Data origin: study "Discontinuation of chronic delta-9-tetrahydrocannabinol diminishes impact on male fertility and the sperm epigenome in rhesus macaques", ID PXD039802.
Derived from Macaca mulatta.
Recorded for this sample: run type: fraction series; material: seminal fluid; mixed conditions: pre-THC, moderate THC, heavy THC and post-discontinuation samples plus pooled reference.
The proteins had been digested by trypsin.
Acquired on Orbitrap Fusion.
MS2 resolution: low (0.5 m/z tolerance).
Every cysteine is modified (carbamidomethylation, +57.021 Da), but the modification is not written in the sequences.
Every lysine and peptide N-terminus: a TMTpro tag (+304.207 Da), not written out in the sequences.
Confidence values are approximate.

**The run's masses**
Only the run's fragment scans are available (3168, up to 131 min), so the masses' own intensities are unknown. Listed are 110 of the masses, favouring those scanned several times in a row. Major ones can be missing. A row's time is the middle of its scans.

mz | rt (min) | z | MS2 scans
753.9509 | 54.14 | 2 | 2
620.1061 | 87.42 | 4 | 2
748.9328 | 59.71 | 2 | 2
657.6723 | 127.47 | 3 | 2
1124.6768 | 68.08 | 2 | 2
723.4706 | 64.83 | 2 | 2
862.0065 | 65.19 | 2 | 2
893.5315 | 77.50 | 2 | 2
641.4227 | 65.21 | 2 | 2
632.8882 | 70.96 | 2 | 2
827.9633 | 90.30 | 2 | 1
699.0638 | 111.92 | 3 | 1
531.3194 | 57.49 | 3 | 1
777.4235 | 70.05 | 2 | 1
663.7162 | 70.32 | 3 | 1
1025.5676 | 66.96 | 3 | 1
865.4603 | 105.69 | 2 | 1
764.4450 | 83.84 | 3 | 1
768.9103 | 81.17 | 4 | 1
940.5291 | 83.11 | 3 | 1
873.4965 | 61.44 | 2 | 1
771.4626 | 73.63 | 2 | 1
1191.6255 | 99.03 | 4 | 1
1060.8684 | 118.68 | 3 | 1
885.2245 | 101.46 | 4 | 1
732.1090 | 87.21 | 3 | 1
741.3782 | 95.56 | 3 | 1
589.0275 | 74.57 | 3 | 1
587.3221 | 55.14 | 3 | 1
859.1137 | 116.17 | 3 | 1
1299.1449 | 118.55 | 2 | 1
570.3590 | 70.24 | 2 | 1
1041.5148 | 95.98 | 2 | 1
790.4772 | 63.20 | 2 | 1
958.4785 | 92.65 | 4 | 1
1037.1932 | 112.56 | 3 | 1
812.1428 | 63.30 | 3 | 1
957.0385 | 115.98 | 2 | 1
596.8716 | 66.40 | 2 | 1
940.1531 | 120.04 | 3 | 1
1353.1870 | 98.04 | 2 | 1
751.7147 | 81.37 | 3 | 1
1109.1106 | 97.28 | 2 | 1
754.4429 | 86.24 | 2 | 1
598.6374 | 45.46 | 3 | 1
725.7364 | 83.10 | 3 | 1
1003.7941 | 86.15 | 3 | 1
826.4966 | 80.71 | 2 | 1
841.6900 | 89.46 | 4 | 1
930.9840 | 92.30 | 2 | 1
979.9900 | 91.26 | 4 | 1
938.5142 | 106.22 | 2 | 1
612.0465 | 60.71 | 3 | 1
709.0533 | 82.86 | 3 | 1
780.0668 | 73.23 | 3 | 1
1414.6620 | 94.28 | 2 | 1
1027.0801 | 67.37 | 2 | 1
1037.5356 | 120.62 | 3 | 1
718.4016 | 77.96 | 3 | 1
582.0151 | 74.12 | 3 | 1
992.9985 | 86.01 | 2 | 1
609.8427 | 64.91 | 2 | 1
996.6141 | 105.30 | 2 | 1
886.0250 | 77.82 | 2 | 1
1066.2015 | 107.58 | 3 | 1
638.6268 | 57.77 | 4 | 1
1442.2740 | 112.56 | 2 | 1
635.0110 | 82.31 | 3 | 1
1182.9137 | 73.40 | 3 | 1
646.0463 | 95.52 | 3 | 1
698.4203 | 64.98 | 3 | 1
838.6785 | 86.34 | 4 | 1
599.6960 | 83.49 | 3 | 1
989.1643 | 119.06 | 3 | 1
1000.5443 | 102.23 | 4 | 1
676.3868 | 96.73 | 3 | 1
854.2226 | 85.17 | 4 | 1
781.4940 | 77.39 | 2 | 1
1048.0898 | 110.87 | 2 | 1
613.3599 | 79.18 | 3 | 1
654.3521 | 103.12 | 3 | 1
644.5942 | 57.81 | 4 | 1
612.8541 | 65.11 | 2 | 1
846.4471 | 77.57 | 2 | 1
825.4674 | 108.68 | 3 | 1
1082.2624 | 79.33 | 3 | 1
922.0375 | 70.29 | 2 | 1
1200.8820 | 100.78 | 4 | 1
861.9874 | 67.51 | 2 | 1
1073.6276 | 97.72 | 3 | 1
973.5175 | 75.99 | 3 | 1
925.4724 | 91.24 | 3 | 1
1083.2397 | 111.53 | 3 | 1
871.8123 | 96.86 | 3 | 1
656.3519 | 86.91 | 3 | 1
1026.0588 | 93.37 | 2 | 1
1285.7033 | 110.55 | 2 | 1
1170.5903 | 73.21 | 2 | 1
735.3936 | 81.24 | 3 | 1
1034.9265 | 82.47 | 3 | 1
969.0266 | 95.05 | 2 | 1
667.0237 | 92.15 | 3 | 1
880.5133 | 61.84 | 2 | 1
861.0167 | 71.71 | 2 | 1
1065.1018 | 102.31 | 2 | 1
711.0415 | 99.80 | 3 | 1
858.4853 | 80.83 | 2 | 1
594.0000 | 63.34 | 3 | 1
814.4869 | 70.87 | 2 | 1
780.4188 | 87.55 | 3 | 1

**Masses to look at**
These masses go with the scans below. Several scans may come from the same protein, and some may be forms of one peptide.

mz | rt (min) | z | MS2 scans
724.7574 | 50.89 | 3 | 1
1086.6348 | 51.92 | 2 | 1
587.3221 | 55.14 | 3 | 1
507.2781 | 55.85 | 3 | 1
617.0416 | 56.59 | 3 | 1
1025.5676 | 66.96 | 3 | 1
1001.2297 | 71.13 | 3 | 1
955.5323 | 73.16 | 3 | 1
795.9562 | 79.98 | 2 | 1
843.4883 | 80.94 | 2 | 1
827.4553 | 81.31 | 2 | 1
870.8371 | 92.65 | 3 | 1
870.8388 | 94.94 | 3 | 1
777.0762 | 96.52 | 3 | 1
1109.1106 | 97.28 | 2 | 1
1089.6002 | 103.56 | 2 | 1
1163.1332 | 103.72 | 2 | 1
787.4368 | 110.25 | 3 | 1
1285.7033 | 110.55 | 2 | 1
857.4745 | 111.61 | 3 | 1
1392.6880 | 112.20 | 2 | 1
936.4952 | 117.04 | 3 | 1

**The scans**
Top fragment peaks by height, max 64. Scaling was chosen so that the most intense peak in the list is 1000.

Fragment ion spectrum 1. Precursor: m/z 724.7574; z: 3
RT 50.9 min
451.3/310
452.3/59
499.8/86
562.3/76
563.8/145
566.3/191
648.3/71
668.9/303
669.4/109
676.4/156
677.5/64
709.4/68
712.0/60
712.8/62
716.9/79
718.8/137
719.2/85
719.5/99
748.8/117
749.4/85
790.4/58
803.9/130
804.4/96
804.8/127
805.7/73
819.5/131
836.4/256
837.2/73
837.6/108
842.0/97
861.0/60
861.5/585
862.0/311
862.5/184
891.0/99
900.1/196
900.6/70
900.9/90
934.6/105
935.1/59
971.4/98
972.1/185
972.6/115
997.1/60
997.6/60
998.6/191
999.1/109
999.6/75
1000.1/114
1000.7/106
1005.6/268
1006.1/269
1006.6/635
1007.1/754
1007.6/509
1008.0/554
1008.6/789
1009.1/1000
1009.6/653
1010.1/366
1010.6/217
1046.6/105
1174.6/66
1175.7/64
Hits:
1. SGINCPIQKDK (secure)
Protein: NPC intracellular cholesterol transporter 2 (NPC2, I0FNJ1)
Peak identities:
861.5 b10++
451.3 y1
668.9 y6++
836.4 b5
566.3 y2
998.6 y3
676.4 b4
563.8 y4++
718.8 parent-H2O+++
803.9 b9++
748.8 y7++
1046.6 b7
891.0 y10++
499.8 y3++ or y7+++
562.3 b3
648.3 a4
1174.6 b8
677.5 b4 iso1
452.3 y1 iso1

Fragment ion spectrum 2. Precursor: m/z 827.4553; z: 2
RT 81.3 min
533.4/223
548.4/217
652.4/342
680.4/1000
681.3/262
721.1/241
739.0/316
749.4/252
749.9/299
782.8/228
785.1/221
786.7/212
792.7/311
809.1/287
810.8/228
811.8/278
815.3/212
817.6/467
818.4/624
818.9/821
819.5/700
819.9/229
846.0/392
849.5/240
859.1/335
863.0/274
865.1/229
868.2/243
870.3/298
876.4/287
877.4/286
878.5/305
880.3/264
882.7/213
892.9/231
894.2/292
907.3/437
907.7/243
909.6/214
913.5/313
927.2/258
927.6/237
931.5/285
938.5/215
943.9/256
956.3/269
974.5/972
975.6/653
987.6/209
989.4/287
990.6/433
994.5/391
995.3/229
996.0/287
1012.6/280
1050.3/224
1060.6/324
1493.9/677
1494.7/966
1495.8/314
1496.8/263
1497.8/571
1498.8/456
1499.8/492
Hits:
1. NNFPVLAANSFR (secure)
Protein: Chondroadherin (CHAD, A0A5F8A6P0)
Peak identities:
680.4 b3
974.5 y9
975.6 y9 iso1
818.4 parent-H2O++
652.4 a3
1060.6 b7
876.4 b5
989.4 b6
681.3 b3 iso1
749.4 a4
533.4 b2

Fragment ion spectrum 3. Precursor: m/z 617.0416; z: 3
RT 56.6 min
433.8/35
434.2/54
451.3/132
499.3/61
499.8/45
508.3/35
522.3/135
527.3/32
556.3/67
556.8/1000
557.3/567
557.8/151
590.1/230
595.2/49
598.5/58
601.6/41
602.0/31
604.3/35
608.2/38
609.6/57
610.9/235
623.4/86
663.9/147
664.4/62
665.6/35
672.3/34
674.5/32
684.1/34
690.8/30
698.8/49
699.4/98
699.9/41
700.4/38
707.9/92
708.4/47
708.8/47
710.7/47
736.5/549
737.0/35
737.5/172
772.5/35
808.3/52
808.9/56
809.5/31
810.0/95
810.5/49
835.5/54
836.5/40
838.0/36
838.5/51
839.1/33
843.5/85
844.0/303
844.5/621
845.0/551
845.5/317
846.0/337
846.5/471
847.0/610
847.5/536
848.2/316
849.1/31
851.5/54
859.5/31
Hits: unknown

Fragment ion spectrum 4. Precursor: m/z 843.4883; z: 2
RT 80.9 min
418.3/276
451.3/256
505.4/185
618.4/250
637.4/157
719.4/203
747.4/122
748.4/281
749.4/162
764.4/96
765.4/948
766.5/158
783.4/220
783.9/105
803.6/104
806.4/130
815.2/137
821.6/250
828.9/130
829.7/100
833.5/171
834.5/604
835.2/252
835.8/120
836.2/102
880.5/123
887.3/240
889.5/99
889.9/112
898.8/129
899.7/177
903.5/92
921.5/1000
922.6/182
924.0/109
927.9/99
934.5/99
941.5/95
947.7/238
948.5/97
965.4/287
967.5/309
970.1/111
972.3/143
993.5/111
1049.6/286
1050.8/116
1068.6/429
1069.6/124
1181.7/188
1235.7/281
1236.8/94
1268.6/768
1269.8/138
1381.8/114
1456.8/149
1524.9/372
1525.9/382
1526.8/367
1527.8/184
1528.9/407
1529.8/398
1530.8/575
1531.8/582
Hits:
1. LSLTSDQWK (secure)
Protein: Ig-like domain-containing protein (F7GMK4)
Peak identities:
921.5 b6
765.4 y3
1268.6 y8
834.5 parent-H2O++
1068.6 y6
967.5 y5
1049.6 b7
1235.7 b8
418.3 b1
451.3 y1
618.4 b3
719.4 b4
1181.7 y7
505.4 b2
922.6 b6 iso1
766.5 y3 iso1
637.4 y2
1269.8 y8 iso1
806.4 b5
1069.6 y6 iso1
880.5 y4
747.4 y3-H2O
1050.8 b7 iso1
1236.8 b8 iso1
903.5 b6-H2O

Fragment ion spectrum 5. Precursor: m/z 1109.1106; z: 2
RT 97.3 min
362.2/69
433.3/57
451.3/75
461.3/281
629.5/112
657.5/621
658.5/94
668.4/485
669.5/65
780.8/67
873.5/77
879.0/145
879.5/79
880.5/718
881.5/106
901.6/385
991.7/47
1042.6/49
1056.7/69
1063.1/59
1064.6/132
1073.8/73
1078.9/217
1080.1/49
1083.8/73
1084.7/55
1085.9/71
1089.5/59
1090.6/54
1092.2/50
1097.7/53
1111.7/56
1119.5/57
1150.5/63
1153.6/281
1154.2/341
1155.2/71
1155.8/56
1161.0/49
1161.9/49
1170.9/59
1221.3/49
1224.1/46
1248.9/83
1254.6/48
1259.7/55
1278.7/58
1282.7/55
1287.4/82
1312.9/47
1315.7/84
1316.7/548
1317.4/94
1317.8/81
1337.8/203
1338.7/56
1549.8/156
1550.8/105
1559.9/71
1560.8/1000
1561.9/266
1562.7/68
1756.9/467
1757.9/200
Hits:
1. GVPVPFPIPEPDGCK (secure)
Protein: NPC intracellular cholesterol transporter 2 (NPC2, I0FNJ1)
Peak identities:
1560.8 y11
880.5 y5
657.5 b4
1316.7 y9
668.4 y3
1756.9 y13
901.6 b6
461.3 b2
1561.9 y11 iso1
1337.8 b10
1757.9 y13 iso1
1549.8 b12
879.0 y13++
629.5 a4
881.5 y5 iso1
1550.8 b12 iso1
658.5 b4 iso1
873.5 a6
451.3 y1
362.2 b1
780.8 y11++
669.5 y3 iso1
1089.5 y7-NH3
1111.7 b8
1338.7 b10 iso1

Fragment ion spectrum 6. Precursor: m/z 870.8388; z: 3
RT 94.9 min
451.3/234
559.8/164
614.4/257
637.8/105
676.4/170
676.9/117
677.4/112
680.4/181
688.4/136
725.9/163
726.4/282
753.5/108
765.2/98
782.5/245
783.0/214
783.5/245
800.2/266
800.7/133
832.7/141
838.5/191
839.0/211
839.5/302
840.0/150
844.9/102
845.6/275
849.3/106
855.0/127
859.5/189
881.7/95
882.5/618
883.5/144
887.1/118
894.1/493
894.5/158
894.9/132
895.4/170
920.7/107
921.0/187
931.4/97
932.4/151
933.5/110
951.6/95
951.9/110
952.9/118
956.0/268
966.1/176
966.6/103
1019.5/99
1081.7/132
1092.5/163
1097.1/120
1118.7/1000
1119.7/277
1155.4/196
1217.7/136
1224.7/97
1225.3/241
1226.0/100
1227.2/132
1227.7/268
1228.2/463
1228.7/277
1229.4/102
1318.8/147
Hits:
1. LFDSDPITVTVPVEVSRK (probable)
Protein: Clusterin (CLU, A0A5F7ZJ02)
Peak identities:
1118.7 y7
882.5 b5
1119.7 y7 iso1
451.3 y1
680.4 b3
966.1 y15++
1092.5 b7
1318.8 y9
883.5 b5 iso1
1217.7 y8
1097.1 y17++

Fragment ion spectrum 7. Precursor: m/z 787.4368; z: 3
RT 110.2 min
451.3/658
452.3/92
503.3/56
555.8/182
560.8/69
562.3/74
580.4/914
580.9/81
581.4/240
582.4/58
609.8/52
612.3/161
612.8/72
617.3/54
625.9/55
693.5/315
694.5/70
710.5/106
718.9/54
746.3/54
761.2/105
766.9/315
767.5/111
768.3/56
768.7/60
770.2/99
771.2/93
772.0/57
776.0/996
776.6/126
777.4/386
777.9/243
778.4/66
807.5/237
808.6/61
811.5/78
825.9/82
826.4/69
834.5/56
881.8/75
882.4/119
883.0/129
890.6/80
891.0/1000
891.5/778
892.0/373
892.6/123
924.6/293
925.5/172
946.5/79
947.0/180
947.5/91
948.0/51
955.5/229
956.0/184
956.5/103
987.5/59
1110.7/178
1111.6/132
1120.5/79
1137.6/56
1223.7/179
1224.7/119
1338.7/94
Hits:
1. YLETLWLDNTNLEK (secure)
Protein: Chondroadherin (CHAD, A0A5F8A6P0)
Peak identities:
580.4 y2
451.3 y1
777.4 b10++
693.5 y3
924.6 b5
807.5 y4
955.5 b13++
555.8 b6++
1223.7 b7
1110.7 b6
925.5 b5 iso1
612.3 b7++
1111.6 b6 iso1
1224.7 b7 iso1
710.5 b3
1338.7 b8
452.3 y1 iso1
890.6 y12++ or y5-H2O
946.5 b13-H2O++
811.5 b4
562.3 y2-H2O
694.5 y3 iso1
808.6 y4 iso1
1137.6 y7
834.5 b11++
625.9 y8++
718.9 y9++

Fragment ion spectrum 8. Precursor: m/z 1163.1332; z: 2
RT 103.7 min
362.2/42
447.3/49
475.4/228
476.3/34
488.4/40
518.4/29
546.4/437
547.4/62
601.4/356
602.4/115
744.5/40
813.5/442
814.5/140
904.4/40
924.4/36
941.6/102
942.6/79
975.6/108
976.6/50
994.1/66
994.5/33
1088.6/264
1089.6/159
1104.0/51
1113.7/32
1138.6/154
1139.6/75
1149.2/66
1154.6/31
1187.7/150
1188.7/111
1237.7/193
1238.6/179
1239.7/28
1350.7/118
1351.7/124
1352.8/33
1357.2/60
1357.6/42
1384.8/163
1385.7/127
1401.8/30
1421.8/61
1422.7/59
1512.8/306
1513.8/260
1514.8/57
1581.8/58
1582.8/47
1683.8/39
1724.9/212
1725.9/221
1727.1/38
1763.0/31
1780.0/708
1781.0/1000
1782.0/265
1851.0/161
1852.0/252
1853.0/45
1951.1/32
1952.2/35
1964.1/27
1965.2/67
Hits:
1. GLAPTCAYVFQPDLLVTR (secure)
Protein: Post-GPI attachment to proteins 6 (PGAP6, F7CD90)
Peak identities:
1780.0 y15
813.5 y7
546.4 b3
601.4 y5
1512.8 b11
1088.6 y9
1513.8 b11 iso1
475.4 b2
1725.9 b13 iso1
1724.9 b13
1237.7 b9
1238.6 b9 iso1
1384.8 b10
1851.0 y16
1089.6 y9 iso1
1138.6 b8
1187.7 y10
814.5 y7 iso1
1385.7 b10 iso1
1351.7 y11 iso1
1350.7 y11
602.4 y5 iso1
1188.7 y10 iso1
975.6 b7
941.6 y8
1139.6 b8 iso1
547.4 b3 iso1
1421.8 y12
1422.7 y12 iso1
976.6 b7 iso1
447.3 a2
362.2 b1
744.5 b5
488.4 y4
904.4 b6
924.4 y8-NH3
1952.2 b15 iso1
476.3 b2 iso1
1951.1 b15
1763.0 y15-NH3
518.4 a3
1964.1 y17

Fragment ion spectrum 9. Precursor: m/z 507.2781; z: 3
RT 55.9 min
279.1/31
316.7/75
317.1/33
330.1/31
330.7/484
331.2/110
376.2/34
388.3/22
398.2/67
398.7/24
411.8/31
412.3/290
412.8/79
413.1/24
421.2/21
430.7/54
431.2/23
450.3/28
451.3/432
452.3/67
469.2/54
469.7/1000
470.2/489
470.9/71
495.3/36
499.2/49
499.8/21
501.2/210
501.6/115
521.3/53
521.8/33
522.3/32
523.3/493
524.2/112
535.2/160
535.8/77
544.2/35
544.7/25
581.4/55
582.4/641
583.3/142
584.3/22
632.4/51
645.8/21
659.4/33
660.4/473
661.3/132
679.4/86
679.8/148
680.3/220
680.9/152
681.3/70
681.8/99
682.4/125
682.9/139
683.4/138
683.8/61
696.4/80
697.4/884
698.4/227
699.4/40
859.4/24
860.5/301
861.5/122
Hits:
1. AFHYDMK (secure)
Protein: Pantetheinase (EGK_15340, G7MQC4)
Peak identities:
469.7 b5++
697.4 y3
582.4 y2
523.3 b2
330.7 b3++
660.4 b3
451.3 y1
860.5 y4
412.3 b4++
698.4 y3 iso1
680.3 y3-NH3
535.2 b6++
583.3 y2 iso1
661.3 b3 iso1
861.5 y4 iso1
501.6 parent-H2O+++
524.2 b2 iso1
679.4 y3-H2O
452.3 y1 iso1
430.7 y4++
632.4 a3
499.2 y5++
495.3 a2
376.2 b1

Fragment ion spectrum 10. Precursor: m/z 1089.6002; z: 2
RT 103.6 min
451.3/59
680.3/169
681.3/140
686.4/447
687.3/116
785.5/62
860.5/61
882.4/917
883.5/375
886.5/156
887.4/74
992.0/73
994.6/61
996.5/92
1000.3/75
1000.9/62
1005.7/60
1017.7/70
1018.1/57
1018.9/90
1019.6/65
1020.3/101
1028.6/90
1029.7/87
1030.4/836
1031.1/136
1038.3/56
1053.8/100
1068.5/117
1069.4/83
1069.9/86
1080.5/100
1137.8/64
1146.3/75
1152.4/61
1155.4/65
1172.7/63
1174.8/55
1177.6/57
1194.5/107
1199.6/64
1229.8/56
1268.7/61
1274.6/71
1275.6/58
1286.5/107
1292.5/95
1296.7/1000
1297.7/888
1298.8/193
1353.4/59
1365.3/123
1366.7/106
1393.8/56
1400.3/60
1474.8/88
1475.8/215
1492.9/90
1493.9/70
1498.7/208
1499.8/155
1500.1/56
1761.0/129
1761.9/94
Against scan 6, this peptide measures about 432.31 Da lighter. Recurring here: that scan's b3 and b5. Shifted by that mass: scan 6's y7 to 686.4 (y6 here), y8 to 785.5 (y7 here), y9 to 886.5 (y8 here).
Hits:
1. LFDSDPITVTVPVEVSR (probable)
Protein: Clusterin (CLU, A0A5F7ZJ02)
Peak identities:
1296.7 y12
882.4 b5
1297.7 y12 iso1
686.4 y6
883.5 b5 iso1
1498.7 y14
680.3 b3
886.5 y8
1499.8 y14 iso1
1761.0 y16
687.3 y6 iso1
1080.5 parent-H2O++
1761.9 y16 iso1
1492.9 b11
1474.8 b11-H2O
887.4 y8 iso1
1274.6 b9-H2O
1493.9 b11 iso1
1199.6 y11
785.5 y7
1275.6 b9-H2O iso1

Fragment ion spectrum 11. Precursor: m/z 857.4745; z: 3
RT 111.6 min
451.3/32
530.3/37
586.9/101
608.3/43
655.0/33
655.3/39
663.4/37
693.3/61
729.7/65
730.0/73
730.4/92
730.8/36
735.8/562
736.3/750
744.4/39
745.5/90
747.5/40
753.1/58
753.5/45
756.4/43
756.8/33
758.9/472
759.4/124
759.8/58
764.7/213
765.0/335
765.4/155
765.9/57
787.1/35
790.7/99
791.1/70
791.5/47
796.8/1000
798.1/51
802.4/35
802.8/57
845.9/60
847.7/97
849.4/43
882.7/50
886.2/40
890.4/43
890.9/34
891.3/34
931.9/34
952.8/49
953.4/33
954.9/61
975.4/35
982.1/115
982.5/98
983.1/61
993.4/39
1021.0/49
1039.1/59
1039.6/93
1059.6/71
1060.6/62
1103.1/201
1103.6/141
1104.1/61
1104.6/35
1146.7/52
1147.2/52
Hits:
1. LVVEWQLQDDKNQSLF (favoured)
Protein: NPC intracellular cholesterol transporter 2 (NPC2, I0FNJ1), if the peptide is right
Peak identities:
1103.1 b13++
982.1 b11++
586.9 b7++
745.5 b4
1059.6 b6
1039.1 b12++
608.3 y5
756.4 y10++

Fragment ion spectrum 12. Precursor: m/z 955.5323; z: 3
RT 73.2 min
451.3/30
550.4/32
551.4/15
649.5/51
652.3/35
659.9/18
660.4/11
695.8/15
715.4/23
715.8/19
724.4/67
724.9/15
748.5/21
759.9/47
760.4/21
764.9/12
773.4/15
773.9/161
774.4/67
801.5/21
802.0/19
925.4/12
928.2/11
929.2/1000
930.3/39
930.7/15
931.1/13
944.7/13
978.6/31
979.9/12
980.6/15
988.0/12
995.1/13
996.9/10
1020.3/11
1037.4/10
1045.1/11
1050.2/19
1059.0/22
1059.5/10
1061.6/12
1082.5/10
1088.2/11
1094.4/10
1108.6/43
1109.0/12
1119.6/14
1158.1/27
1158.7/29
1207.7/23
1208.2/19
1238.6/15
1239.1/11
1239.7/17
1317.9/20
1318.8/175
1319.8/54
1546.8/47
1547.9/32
Hits:
1. VTTVASHTSDSGVPSGVTEVVVK (secure)
Protein: Clusterin (CLU, A0A5F7ZJ02)
Peak identities:
1318.8 y10
773.9 b13++
724.4 b12++
1319.8 y10 iso1
649.5 y3
1546.8 b13
1108.6 b20++
652.3 b10++
1547.9 b13 iso1
550.4 y2
978.6 y6
451.3 y1
1158.1 b21++
1207.7 b22++
1059.0 b19++
551.4 y2 iso1

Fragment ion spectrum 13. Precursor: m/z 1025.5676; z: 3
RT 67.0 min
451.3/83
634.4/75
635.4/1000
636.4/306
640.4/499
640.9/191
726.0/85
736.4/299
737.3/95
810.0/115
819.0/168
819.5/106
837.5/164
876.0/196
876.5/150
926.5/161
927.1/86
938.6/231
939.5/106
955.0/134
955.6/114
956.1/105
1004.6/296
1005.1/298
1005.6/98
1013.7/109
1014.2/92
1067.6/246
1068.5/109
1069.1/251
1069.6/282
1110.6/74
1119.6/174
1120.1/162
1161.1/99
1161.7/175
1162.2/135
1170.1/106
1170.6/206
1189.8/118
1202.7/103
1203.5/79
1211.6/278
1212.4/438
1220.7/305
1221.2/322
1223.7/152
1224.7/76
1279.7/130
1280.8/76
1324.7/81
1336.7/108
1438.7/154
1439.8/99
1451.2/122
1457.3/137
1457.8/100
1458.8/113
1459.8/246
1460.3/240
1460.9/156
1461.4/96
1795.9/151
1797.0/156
Hits:
1. VAWKADGNSVNTGVETTTPSK (secure)
Protein: Ig-like domain-containing protein (F7GMK4)
Peak identities:
635.4 y3
640.4 b6++
636.4 y3 iso1
1220.7 b18++
736.4 y4
1004.6 b14++
1211.6 b18-H2O++
1069.1 b15++
1067.6 y7
938.6 y6
1170.6 b17++
876.0 b11++
1119.6 b16++
819.0 b10++
837.5 y5
926.5 b12++
1797.0 y15 iso1
1438.7 y11
1223.7 y9
1795.9 y15
955.0 b13++
1279.7 b6
810.0 b10-H2O++
1068.5 y7 iso1
1336.7 b7 or y20++
939.5 y6 iso1
1439.8 y11 iso1
1161.1 b17-H2O++
737.3 y4 iso1
726.0 b8++
451.3 y1
1324.7 y10
1280.8 b6 iso1
1224.7 y9 iso1
1110.6 b16-H2O++

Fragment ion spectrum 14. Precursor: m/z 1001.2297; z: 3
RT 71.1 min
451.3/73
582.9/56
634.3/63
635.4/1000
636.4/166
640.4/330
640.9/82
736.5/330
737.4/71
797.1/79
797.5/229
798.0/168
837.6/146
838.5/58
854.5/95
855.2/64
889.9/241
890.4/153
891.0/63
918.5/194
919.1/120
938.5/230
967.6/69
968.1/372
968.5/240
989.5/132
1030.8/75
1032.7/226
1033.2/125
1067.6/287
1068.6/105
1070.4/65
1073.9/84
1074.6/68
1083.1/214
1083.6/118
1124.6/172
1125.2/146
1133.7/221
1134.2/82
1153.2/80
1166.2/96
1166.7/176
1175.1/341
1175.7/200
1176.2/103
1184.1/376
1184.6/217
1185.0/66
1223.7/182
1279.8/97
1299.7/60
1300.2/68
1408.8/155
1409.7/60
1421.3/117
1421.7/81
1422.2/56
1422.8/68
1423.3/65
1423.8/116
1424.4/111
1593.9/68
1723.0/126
Hits:
1. VAWKADGSAVNAGVETTTPSK (secure)
Protein: a variant or close relative of Ig-like domain-containing protein (F7GMK4)
Peak identities:
635.4 y3
1184.1 b18++
968.1 b14++
1175.1 b18-H2O++
736.5 y4
640.4 b6++
1067.6 y7
889.9 b12++
938.5 y6
797.5 b10++
1032.7 b15++
1133.7 b17++
1083.1 b16++
918.5 b13++
1223.7 y9
1166.7 y8
1124.6 b17-H2O++
636.4 y3 iso1
1408.8 y11
837.6 y5
1723.0 y15
1423.8 b8
1068.6 y7 iso1
1279.8 b6
854.5 b11++
451.3 y1
737.4 y4 iso1
1593.9 b10
1299.7 y20++
1409.7 y11 iso1
838.5 y5 iso1
582.9 b5++

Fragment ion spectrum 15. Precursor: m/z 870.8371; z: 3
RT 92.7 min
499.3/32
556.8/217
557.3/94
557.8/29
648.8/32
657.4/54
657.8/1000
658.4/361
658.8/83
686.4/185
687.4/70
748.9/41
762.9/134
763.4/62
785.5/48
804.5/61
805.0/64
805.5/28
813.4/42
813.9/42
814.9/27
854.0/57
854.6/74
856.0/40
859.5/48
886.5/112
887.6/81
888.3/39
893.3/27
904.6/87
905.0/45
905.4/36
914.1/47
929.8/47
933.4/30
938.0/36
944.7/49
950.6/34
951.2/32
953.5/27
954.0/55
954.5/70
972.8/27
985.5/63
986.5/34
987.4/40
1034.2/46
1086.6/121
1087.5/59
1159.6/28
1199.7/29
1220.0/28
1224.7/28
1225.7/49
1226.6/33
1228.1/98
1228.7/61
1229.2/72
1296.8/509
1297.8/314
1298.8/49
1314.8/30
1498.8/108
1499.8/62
Relative to scan 10, this peptide measures about 432.30 Da heavier. Shared peaks include scan 10's y6, y7, y8, y12 and y14. Shifted by that mass: that scan's b5 to 1314.8 (b6 here).
Hits:
1. KLFDSDPITVTVPVEVSR (secure)
Protein: Clusterin (CLU, A0A5F7ZJ02)
Peak identities:
657.8 b6++
1296.8 y12
1297.8 y12 iso1
556.8 b4++
686.4 y6
762.9 b8++
1086.6 y10
886.5 y8
1498.8 y14
904.6 b11-H2O++
887.6 y8 iso1
687.4 y6 iso1
1499.8 y14 iso1
1087.5 y10 iso1
785.5 y7
499.3 b3++
1314.8 b6

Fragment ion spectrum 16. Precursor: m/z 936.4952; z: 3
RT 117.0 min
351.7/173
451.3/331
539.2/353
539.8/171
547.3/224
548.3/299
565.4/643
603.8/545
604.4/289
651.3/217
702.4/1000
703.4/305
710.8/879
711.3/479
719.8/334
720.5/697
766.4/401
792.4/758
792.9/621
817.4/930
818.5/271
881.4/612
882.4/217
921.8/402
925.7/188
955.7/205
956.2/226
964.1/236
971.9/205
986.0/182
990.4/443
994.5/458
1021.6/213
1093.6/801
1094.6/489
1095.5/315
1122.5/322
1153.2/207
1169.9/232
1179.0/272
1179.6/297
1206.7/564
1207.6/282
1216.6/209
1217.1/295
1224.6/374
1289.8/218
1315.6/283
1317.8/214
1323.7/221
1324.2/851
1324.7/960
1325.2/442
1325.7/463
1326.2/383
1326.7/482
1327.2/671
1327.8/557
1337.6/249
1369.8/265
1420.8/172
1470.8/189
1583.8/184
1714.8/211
Hits:
1. AGAFDDLTELTYLYLDHNK (secure)
Protein: Chondroadherin (CHAD, A0A5F8A6P0)
Peak identities:
702.4 y3
817.4 y4
710.8 b11-H2O++
1093.6 y6
565.4 y2
881.4 b6
1206.7 y7
603.8 b9-H2O++ or y7++
1094.6 y6 iso1
994.5 b7
766.4 b5
1224.6 b9
719.8 b11++ or y15+++
451.3 y1
1122.5 b17++
703.4 y3 iso1
548.3 y2-NH3 or b8++
1207.6 y7 iso1
1179.0 b18++ or y17-H2O++
818.5 y4 iso1
1369.8 y8
1337.6 b10
964.1 y13++
547.3 y2-H2O or y6++
882.4 b6 iso1
651.3 b4
1021.6 y14++
1714.8 b13
1216.6 y18++
1470.8 y9
1583.8 y10 or b12-H2O
351.7 y3++
1420.8 b11-H2O

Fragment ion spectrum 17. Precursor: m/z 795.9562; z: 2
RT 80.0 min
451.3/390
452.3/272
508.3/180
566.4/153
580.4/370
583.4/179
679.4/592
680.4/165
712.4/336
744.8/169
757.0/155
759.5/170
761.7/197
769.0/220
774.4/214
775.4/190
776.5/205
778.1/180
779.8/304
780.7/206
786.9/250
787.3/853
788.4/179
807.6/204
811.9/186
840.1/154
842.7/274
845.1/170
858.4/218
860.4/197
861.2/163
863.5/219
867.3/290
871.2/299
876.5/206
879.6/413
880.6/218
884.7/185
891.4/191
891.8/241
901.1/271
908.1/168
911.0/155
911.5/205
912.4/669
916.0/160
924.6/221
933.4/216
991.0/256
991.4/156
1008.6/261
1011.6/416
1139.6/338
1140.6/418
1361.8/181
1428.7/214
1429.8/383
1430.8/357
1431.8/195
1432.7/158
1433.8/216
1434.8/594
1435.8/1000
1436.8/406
Hits:
1. FMETVVEK (secure)
Protein: Clusterin (CLU, A0A5F7ZJ02)
Peak identities:
787.3 parent-H2O++
912.4 b5
679.4 y3
1140.6 b7
1011.6 b6
879.6 y5
451.3 y1
580.4 y2
1139.6 y7
712.4 b3
452.3 b1
1008.6 y6
880.6 y5 iso1
583.4 b2
680.4 y3 iso1

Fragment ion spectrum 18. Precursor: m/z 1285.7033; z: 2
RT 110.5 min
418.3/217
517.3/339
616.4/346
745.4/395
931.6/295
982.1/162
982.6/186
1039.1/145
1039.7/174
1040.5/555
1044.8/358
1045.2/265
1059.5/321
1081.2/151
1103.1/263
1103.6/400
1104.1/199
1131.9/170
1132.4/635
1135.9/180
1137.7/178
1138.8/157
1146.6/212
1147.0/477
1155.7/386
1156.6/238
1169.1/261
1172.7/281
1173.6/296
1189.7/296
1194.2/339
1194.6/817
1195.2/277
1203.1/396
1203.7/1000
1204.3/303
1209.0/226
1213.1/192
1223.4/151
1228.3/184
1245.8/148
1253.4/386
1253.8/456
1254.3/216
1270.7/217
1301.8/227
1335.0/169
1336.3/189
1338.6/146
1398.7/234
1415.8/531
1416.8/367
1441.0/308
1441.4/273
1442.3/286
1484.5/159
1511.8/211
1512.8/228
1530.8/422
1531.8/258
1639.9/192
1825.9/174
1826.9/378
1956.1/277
Hits:
1. LVVEWQLQDDKNQSLF (secure)
Protein: NPC intracellular cholesterol transporter 2 (NPC2, I0FNJ1)
Peak identities:
1040.5 y6
1415.8 b9
1530.8 b10
1203.1 b15++
745.4 b4
1155.7 y7
1416.8 b9 iso1
616.4 b3
517.3 b2
1059.5 b6
931.6 b5
1172.7 b7
1103.1 b13++
1531.8 b10 iso1
1156.6 y7 iso1
1398.7 y9 or b9-NH3
1512.8 b10-H2O
1270.7 y8
418.3 b1
1146.6 b14++
1511.8 y10
1639.9 y11
1137.7 y7-H2O or b14-H2O++
1825.9 y12
982.1 b11++
1039.1 b12++

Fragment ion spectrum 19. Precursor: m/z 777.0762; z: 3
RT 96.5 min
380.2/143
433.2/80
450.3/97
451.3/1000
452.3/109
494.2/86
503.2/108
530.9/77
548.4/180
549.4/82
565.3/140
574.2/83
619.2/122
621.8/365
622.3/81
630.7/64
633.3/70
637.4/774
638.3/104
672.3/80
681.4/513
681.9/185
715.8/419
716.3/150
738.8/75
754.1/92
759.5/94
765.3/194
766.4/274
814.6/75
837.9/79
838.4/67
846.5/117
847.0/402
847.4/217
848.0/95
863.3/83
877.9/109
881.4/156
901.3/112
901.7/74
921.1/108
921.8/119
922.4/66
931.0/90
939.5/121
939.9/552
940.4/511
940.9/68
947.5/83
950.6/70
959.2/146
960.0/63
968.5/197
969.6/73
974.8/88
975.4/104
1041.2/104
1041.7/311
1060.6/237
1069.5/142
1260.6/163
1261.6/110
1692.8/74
Compared with scan 4, the neutral mass is about 643.24 Da heavier. Recurring here: that scan's y1 and y2. Moved by the same mass: scan 4's b7 to 1692.8 (b13 here).
Hits:
1. YAASSYLSLTSDQ(deam)WK (probable)
Protein: Ig-like domain-containing protein (F7GMK4)
Peak identities:
451.3 y1
637.4 y2
939.9 b14++
681.4 b10++
715.8 b11-H2O++
847.0 b13++
621.8 b9-H2O++
766.4 y3
1060.6 b7
968.5 y5
1260.6 b9
881.4 y4
1069.5 y6
565.3 b8-H2O++
1261.6 b9 iso1
452.3 y1 iso1
638.3 y2 iso1
931.0 b14-H2O++
574.2 b8++
947.5 b6
672.3 b10-H2O++
837.9 b13-H2O++
530.9 b7++
1692.8 b13
969.6 y5 iso1
950.6 y5-H2O
922.4 y14-H2O++
630.7 b9++

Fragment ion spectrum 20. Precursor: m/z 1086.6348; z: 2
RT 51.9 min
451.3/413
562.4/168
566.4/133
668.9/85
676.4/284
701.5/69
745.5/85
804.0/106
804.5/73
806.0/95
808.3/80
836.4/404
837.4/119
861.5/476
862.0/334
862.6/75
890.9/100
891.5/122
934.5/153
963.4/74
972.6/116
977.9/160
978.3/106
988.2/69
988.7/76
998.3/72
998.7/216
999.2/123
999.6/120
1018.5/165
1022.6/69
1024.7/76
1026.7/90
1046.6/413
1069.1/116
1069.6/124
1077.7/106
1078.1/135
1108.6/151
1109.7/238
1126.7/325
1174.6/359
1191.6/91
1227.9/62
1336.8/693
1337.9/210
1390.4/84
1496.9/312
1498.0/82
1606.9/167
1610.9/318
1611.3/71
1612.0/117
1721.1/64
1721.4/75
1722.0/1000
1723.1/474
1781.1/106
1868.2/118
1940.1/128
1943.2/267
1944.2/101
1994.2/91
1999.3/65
Same neutral mass as scan 1, at another charge. Recurring here: scan 1's b8, b9++, b10++, y1, y2, y3, y6++ and y10++.
Hits:
1. SGINCPIQKDK (secure)
Protein: NPC intracellular cholesterol transporter 2 (NPC2, I0FNJ1)
Peak identities:
1722.0 b10
1336.8 y6
861.5 b10++
1723.1 b10 iso1
451.3 y1
1046.6 b7
836.4 b5
1174.6 b8
1126.7 y4
1610.9 y8
1496.9 y7
676.4 b4
1109.7 y4-NH3
998.7 y3
1337.9 y6 iso1
562.4 b3
1606.9 b9
1018.5 a7
1108.6 y4-H2O
566.4 y2
837.4 b5 iso1
1781.1 y10
804.0 b9++
1077.7 parent-H2O++
890.9 y10++
806.0 y8++
668.9 y6++
1498.0 y7 iso1

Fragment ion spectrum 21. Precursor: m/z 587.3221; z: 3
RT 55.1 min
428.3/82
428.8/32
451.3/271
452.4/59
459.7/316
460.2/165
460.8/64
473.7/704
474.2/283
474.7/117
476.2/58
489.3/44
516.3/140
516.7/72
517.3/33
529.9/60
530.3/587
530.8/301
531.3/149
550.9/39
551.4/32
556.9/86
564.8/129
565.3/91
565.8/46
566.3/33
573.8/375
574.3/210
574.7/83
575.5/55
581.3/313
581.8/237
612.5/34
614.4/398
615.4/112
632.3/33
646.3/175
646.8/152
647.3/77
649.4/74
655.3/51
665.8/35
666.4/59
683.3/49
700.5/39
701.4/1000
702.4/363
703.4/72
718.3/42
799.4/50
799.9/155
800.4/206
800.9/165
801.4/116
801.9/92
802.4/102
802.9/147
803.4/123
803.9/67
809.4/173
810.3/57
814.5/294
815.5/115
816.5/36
Hits:
1. ALCCHLSYK (secure)
Protein: Pantetheinase (EGK_15340, G7MQC4)
Peak identities:
701.4 y3
473.7 b5++
530.3 b6++
614.4 y2
573.8 b7++
702.4 y3 iso1
581.3 parent-H2O+++
814.5 y4
451.3 y1
809.4 b4
815.5 y4 iso1
615.4 y2 iso1
649.4 b3
452.4 y1 iso1
476.2 y5++
810.3 b4 iso1
655.3 b8++
489.3 b2

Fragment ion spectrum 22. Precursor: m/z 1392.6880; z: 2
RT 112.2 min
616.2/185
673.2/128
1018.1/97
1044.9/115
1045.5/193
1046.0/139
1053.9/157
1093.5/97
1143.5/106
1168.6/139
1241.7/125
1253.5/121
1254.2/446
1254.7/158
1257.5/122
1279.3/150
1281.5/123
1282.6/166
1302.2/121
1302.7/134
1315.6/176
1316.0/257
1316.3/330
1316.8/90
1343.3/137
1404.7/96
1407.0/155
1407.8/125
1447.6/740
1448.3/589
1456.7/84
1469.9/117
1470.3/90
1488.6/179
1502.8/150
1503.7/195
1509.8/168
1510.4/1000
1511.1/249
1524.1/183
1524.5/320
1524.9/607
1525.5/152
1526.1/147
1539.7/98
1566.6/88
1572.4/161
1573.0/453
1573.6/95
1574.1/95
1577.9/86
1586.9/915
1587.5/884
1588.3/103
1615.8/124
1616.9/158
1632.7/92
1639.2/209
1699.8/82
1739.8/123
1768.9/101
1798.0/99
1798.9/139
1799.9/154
Hits: none found

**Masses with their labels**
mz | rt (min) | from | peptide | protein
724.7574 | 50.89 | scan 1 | SGINCPIQKDK | NPC2
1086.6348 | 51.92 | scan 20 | SGINCPIQKDK | NPC2
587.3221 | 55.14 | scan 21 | ALCCHLSYK | Pantetheinase (G7MQC4)
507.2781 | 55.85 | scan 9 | AFHYDMK | Pantetheinase (G7MQC4)
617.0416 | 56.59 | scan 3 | unlabelled | -
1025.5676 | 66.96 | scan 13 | VAWKADGNSVNTGVETTTPSK | Ig-like domain-containing protein (F7GMK4)
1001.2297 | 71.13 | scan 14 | VAWKADGSAVNAGVETTTPSK | a variant or close relative of Ig-like domain-containing protein (F7GMK4)
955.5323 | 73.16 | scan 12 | VTTVASHTSDSGVPSGVTEVVVK | CLU
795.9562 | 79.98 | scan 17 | FMETVVEK | CLU
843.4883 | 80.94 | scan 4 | LSLTSDQWK | Ig-like domain-containing protein (F7GMK4)
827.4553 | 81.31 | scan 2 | NNFPVLAANSFR | CHAD
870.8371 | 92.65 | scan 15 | KLFDSDPITVTVPVEVSR | CLU
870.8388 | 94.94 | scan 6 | LFDSDPITVTVPVEVSRK | CLU
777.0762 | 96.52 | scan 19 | YAASSYLSLTSDQ(deam)WK | Ig-like domain-containing protein (F7GMK4)
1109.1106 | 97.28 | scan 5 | GVPVPFPIPEPDGCK | NPC2
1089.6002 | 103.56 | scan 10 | LFDSDPITVTVPVEVSR | CLU
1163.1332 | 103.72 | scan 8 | GLAPTCAYVFQPDLLVTR | PGAP6
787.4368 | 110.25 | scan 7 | YLETLWLDNTNLEK | CHAD
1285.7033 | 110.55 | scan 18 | LVVEWQLQDDKNQSLF | NPC2
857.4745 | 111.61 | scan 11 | LVVEWQLQDDKNQSLF (uncertain) | NPC2, if the peptide is right
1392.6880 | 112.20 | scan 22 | unlabelled | -
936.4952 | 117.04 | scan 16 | AGAFDDLTELTYLYLDHNK | CHAD

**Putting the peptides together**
- Scans 1, 5, 18 and 20: 3 peptides of NPC intracellular cholesterol transporter 2 (NPC2, I0FNJ1). These scans cover residues 80-105 and 124-139 of its 151 residues. Scan 11 may belong here too.
- Scans 2, 7 and 16: 3 peptides of Chondroadherin (CHAD, A0A5F8A6P0). These scans cover residues 142-153, 197-215 and 326-339 of its 440 residues.
- Scans 4, 13, 14 and 19: 4 peptides of Ig-like domain-containing protein (F7GMK4) or of its close relatives.
- Scans 6, 10, 12, 15 and 17: 5 peptides of Clusterin (CLU, A0A5F7ZJ02). These scans cover residues 426-466 and 470-477 of its 489 residues.
- Scans 9 and 21: 2 peptides of Pantetheinase (EGK_15340, G7MQC4). These scans cover residues 287-293 and 360-368 of its 513 residues.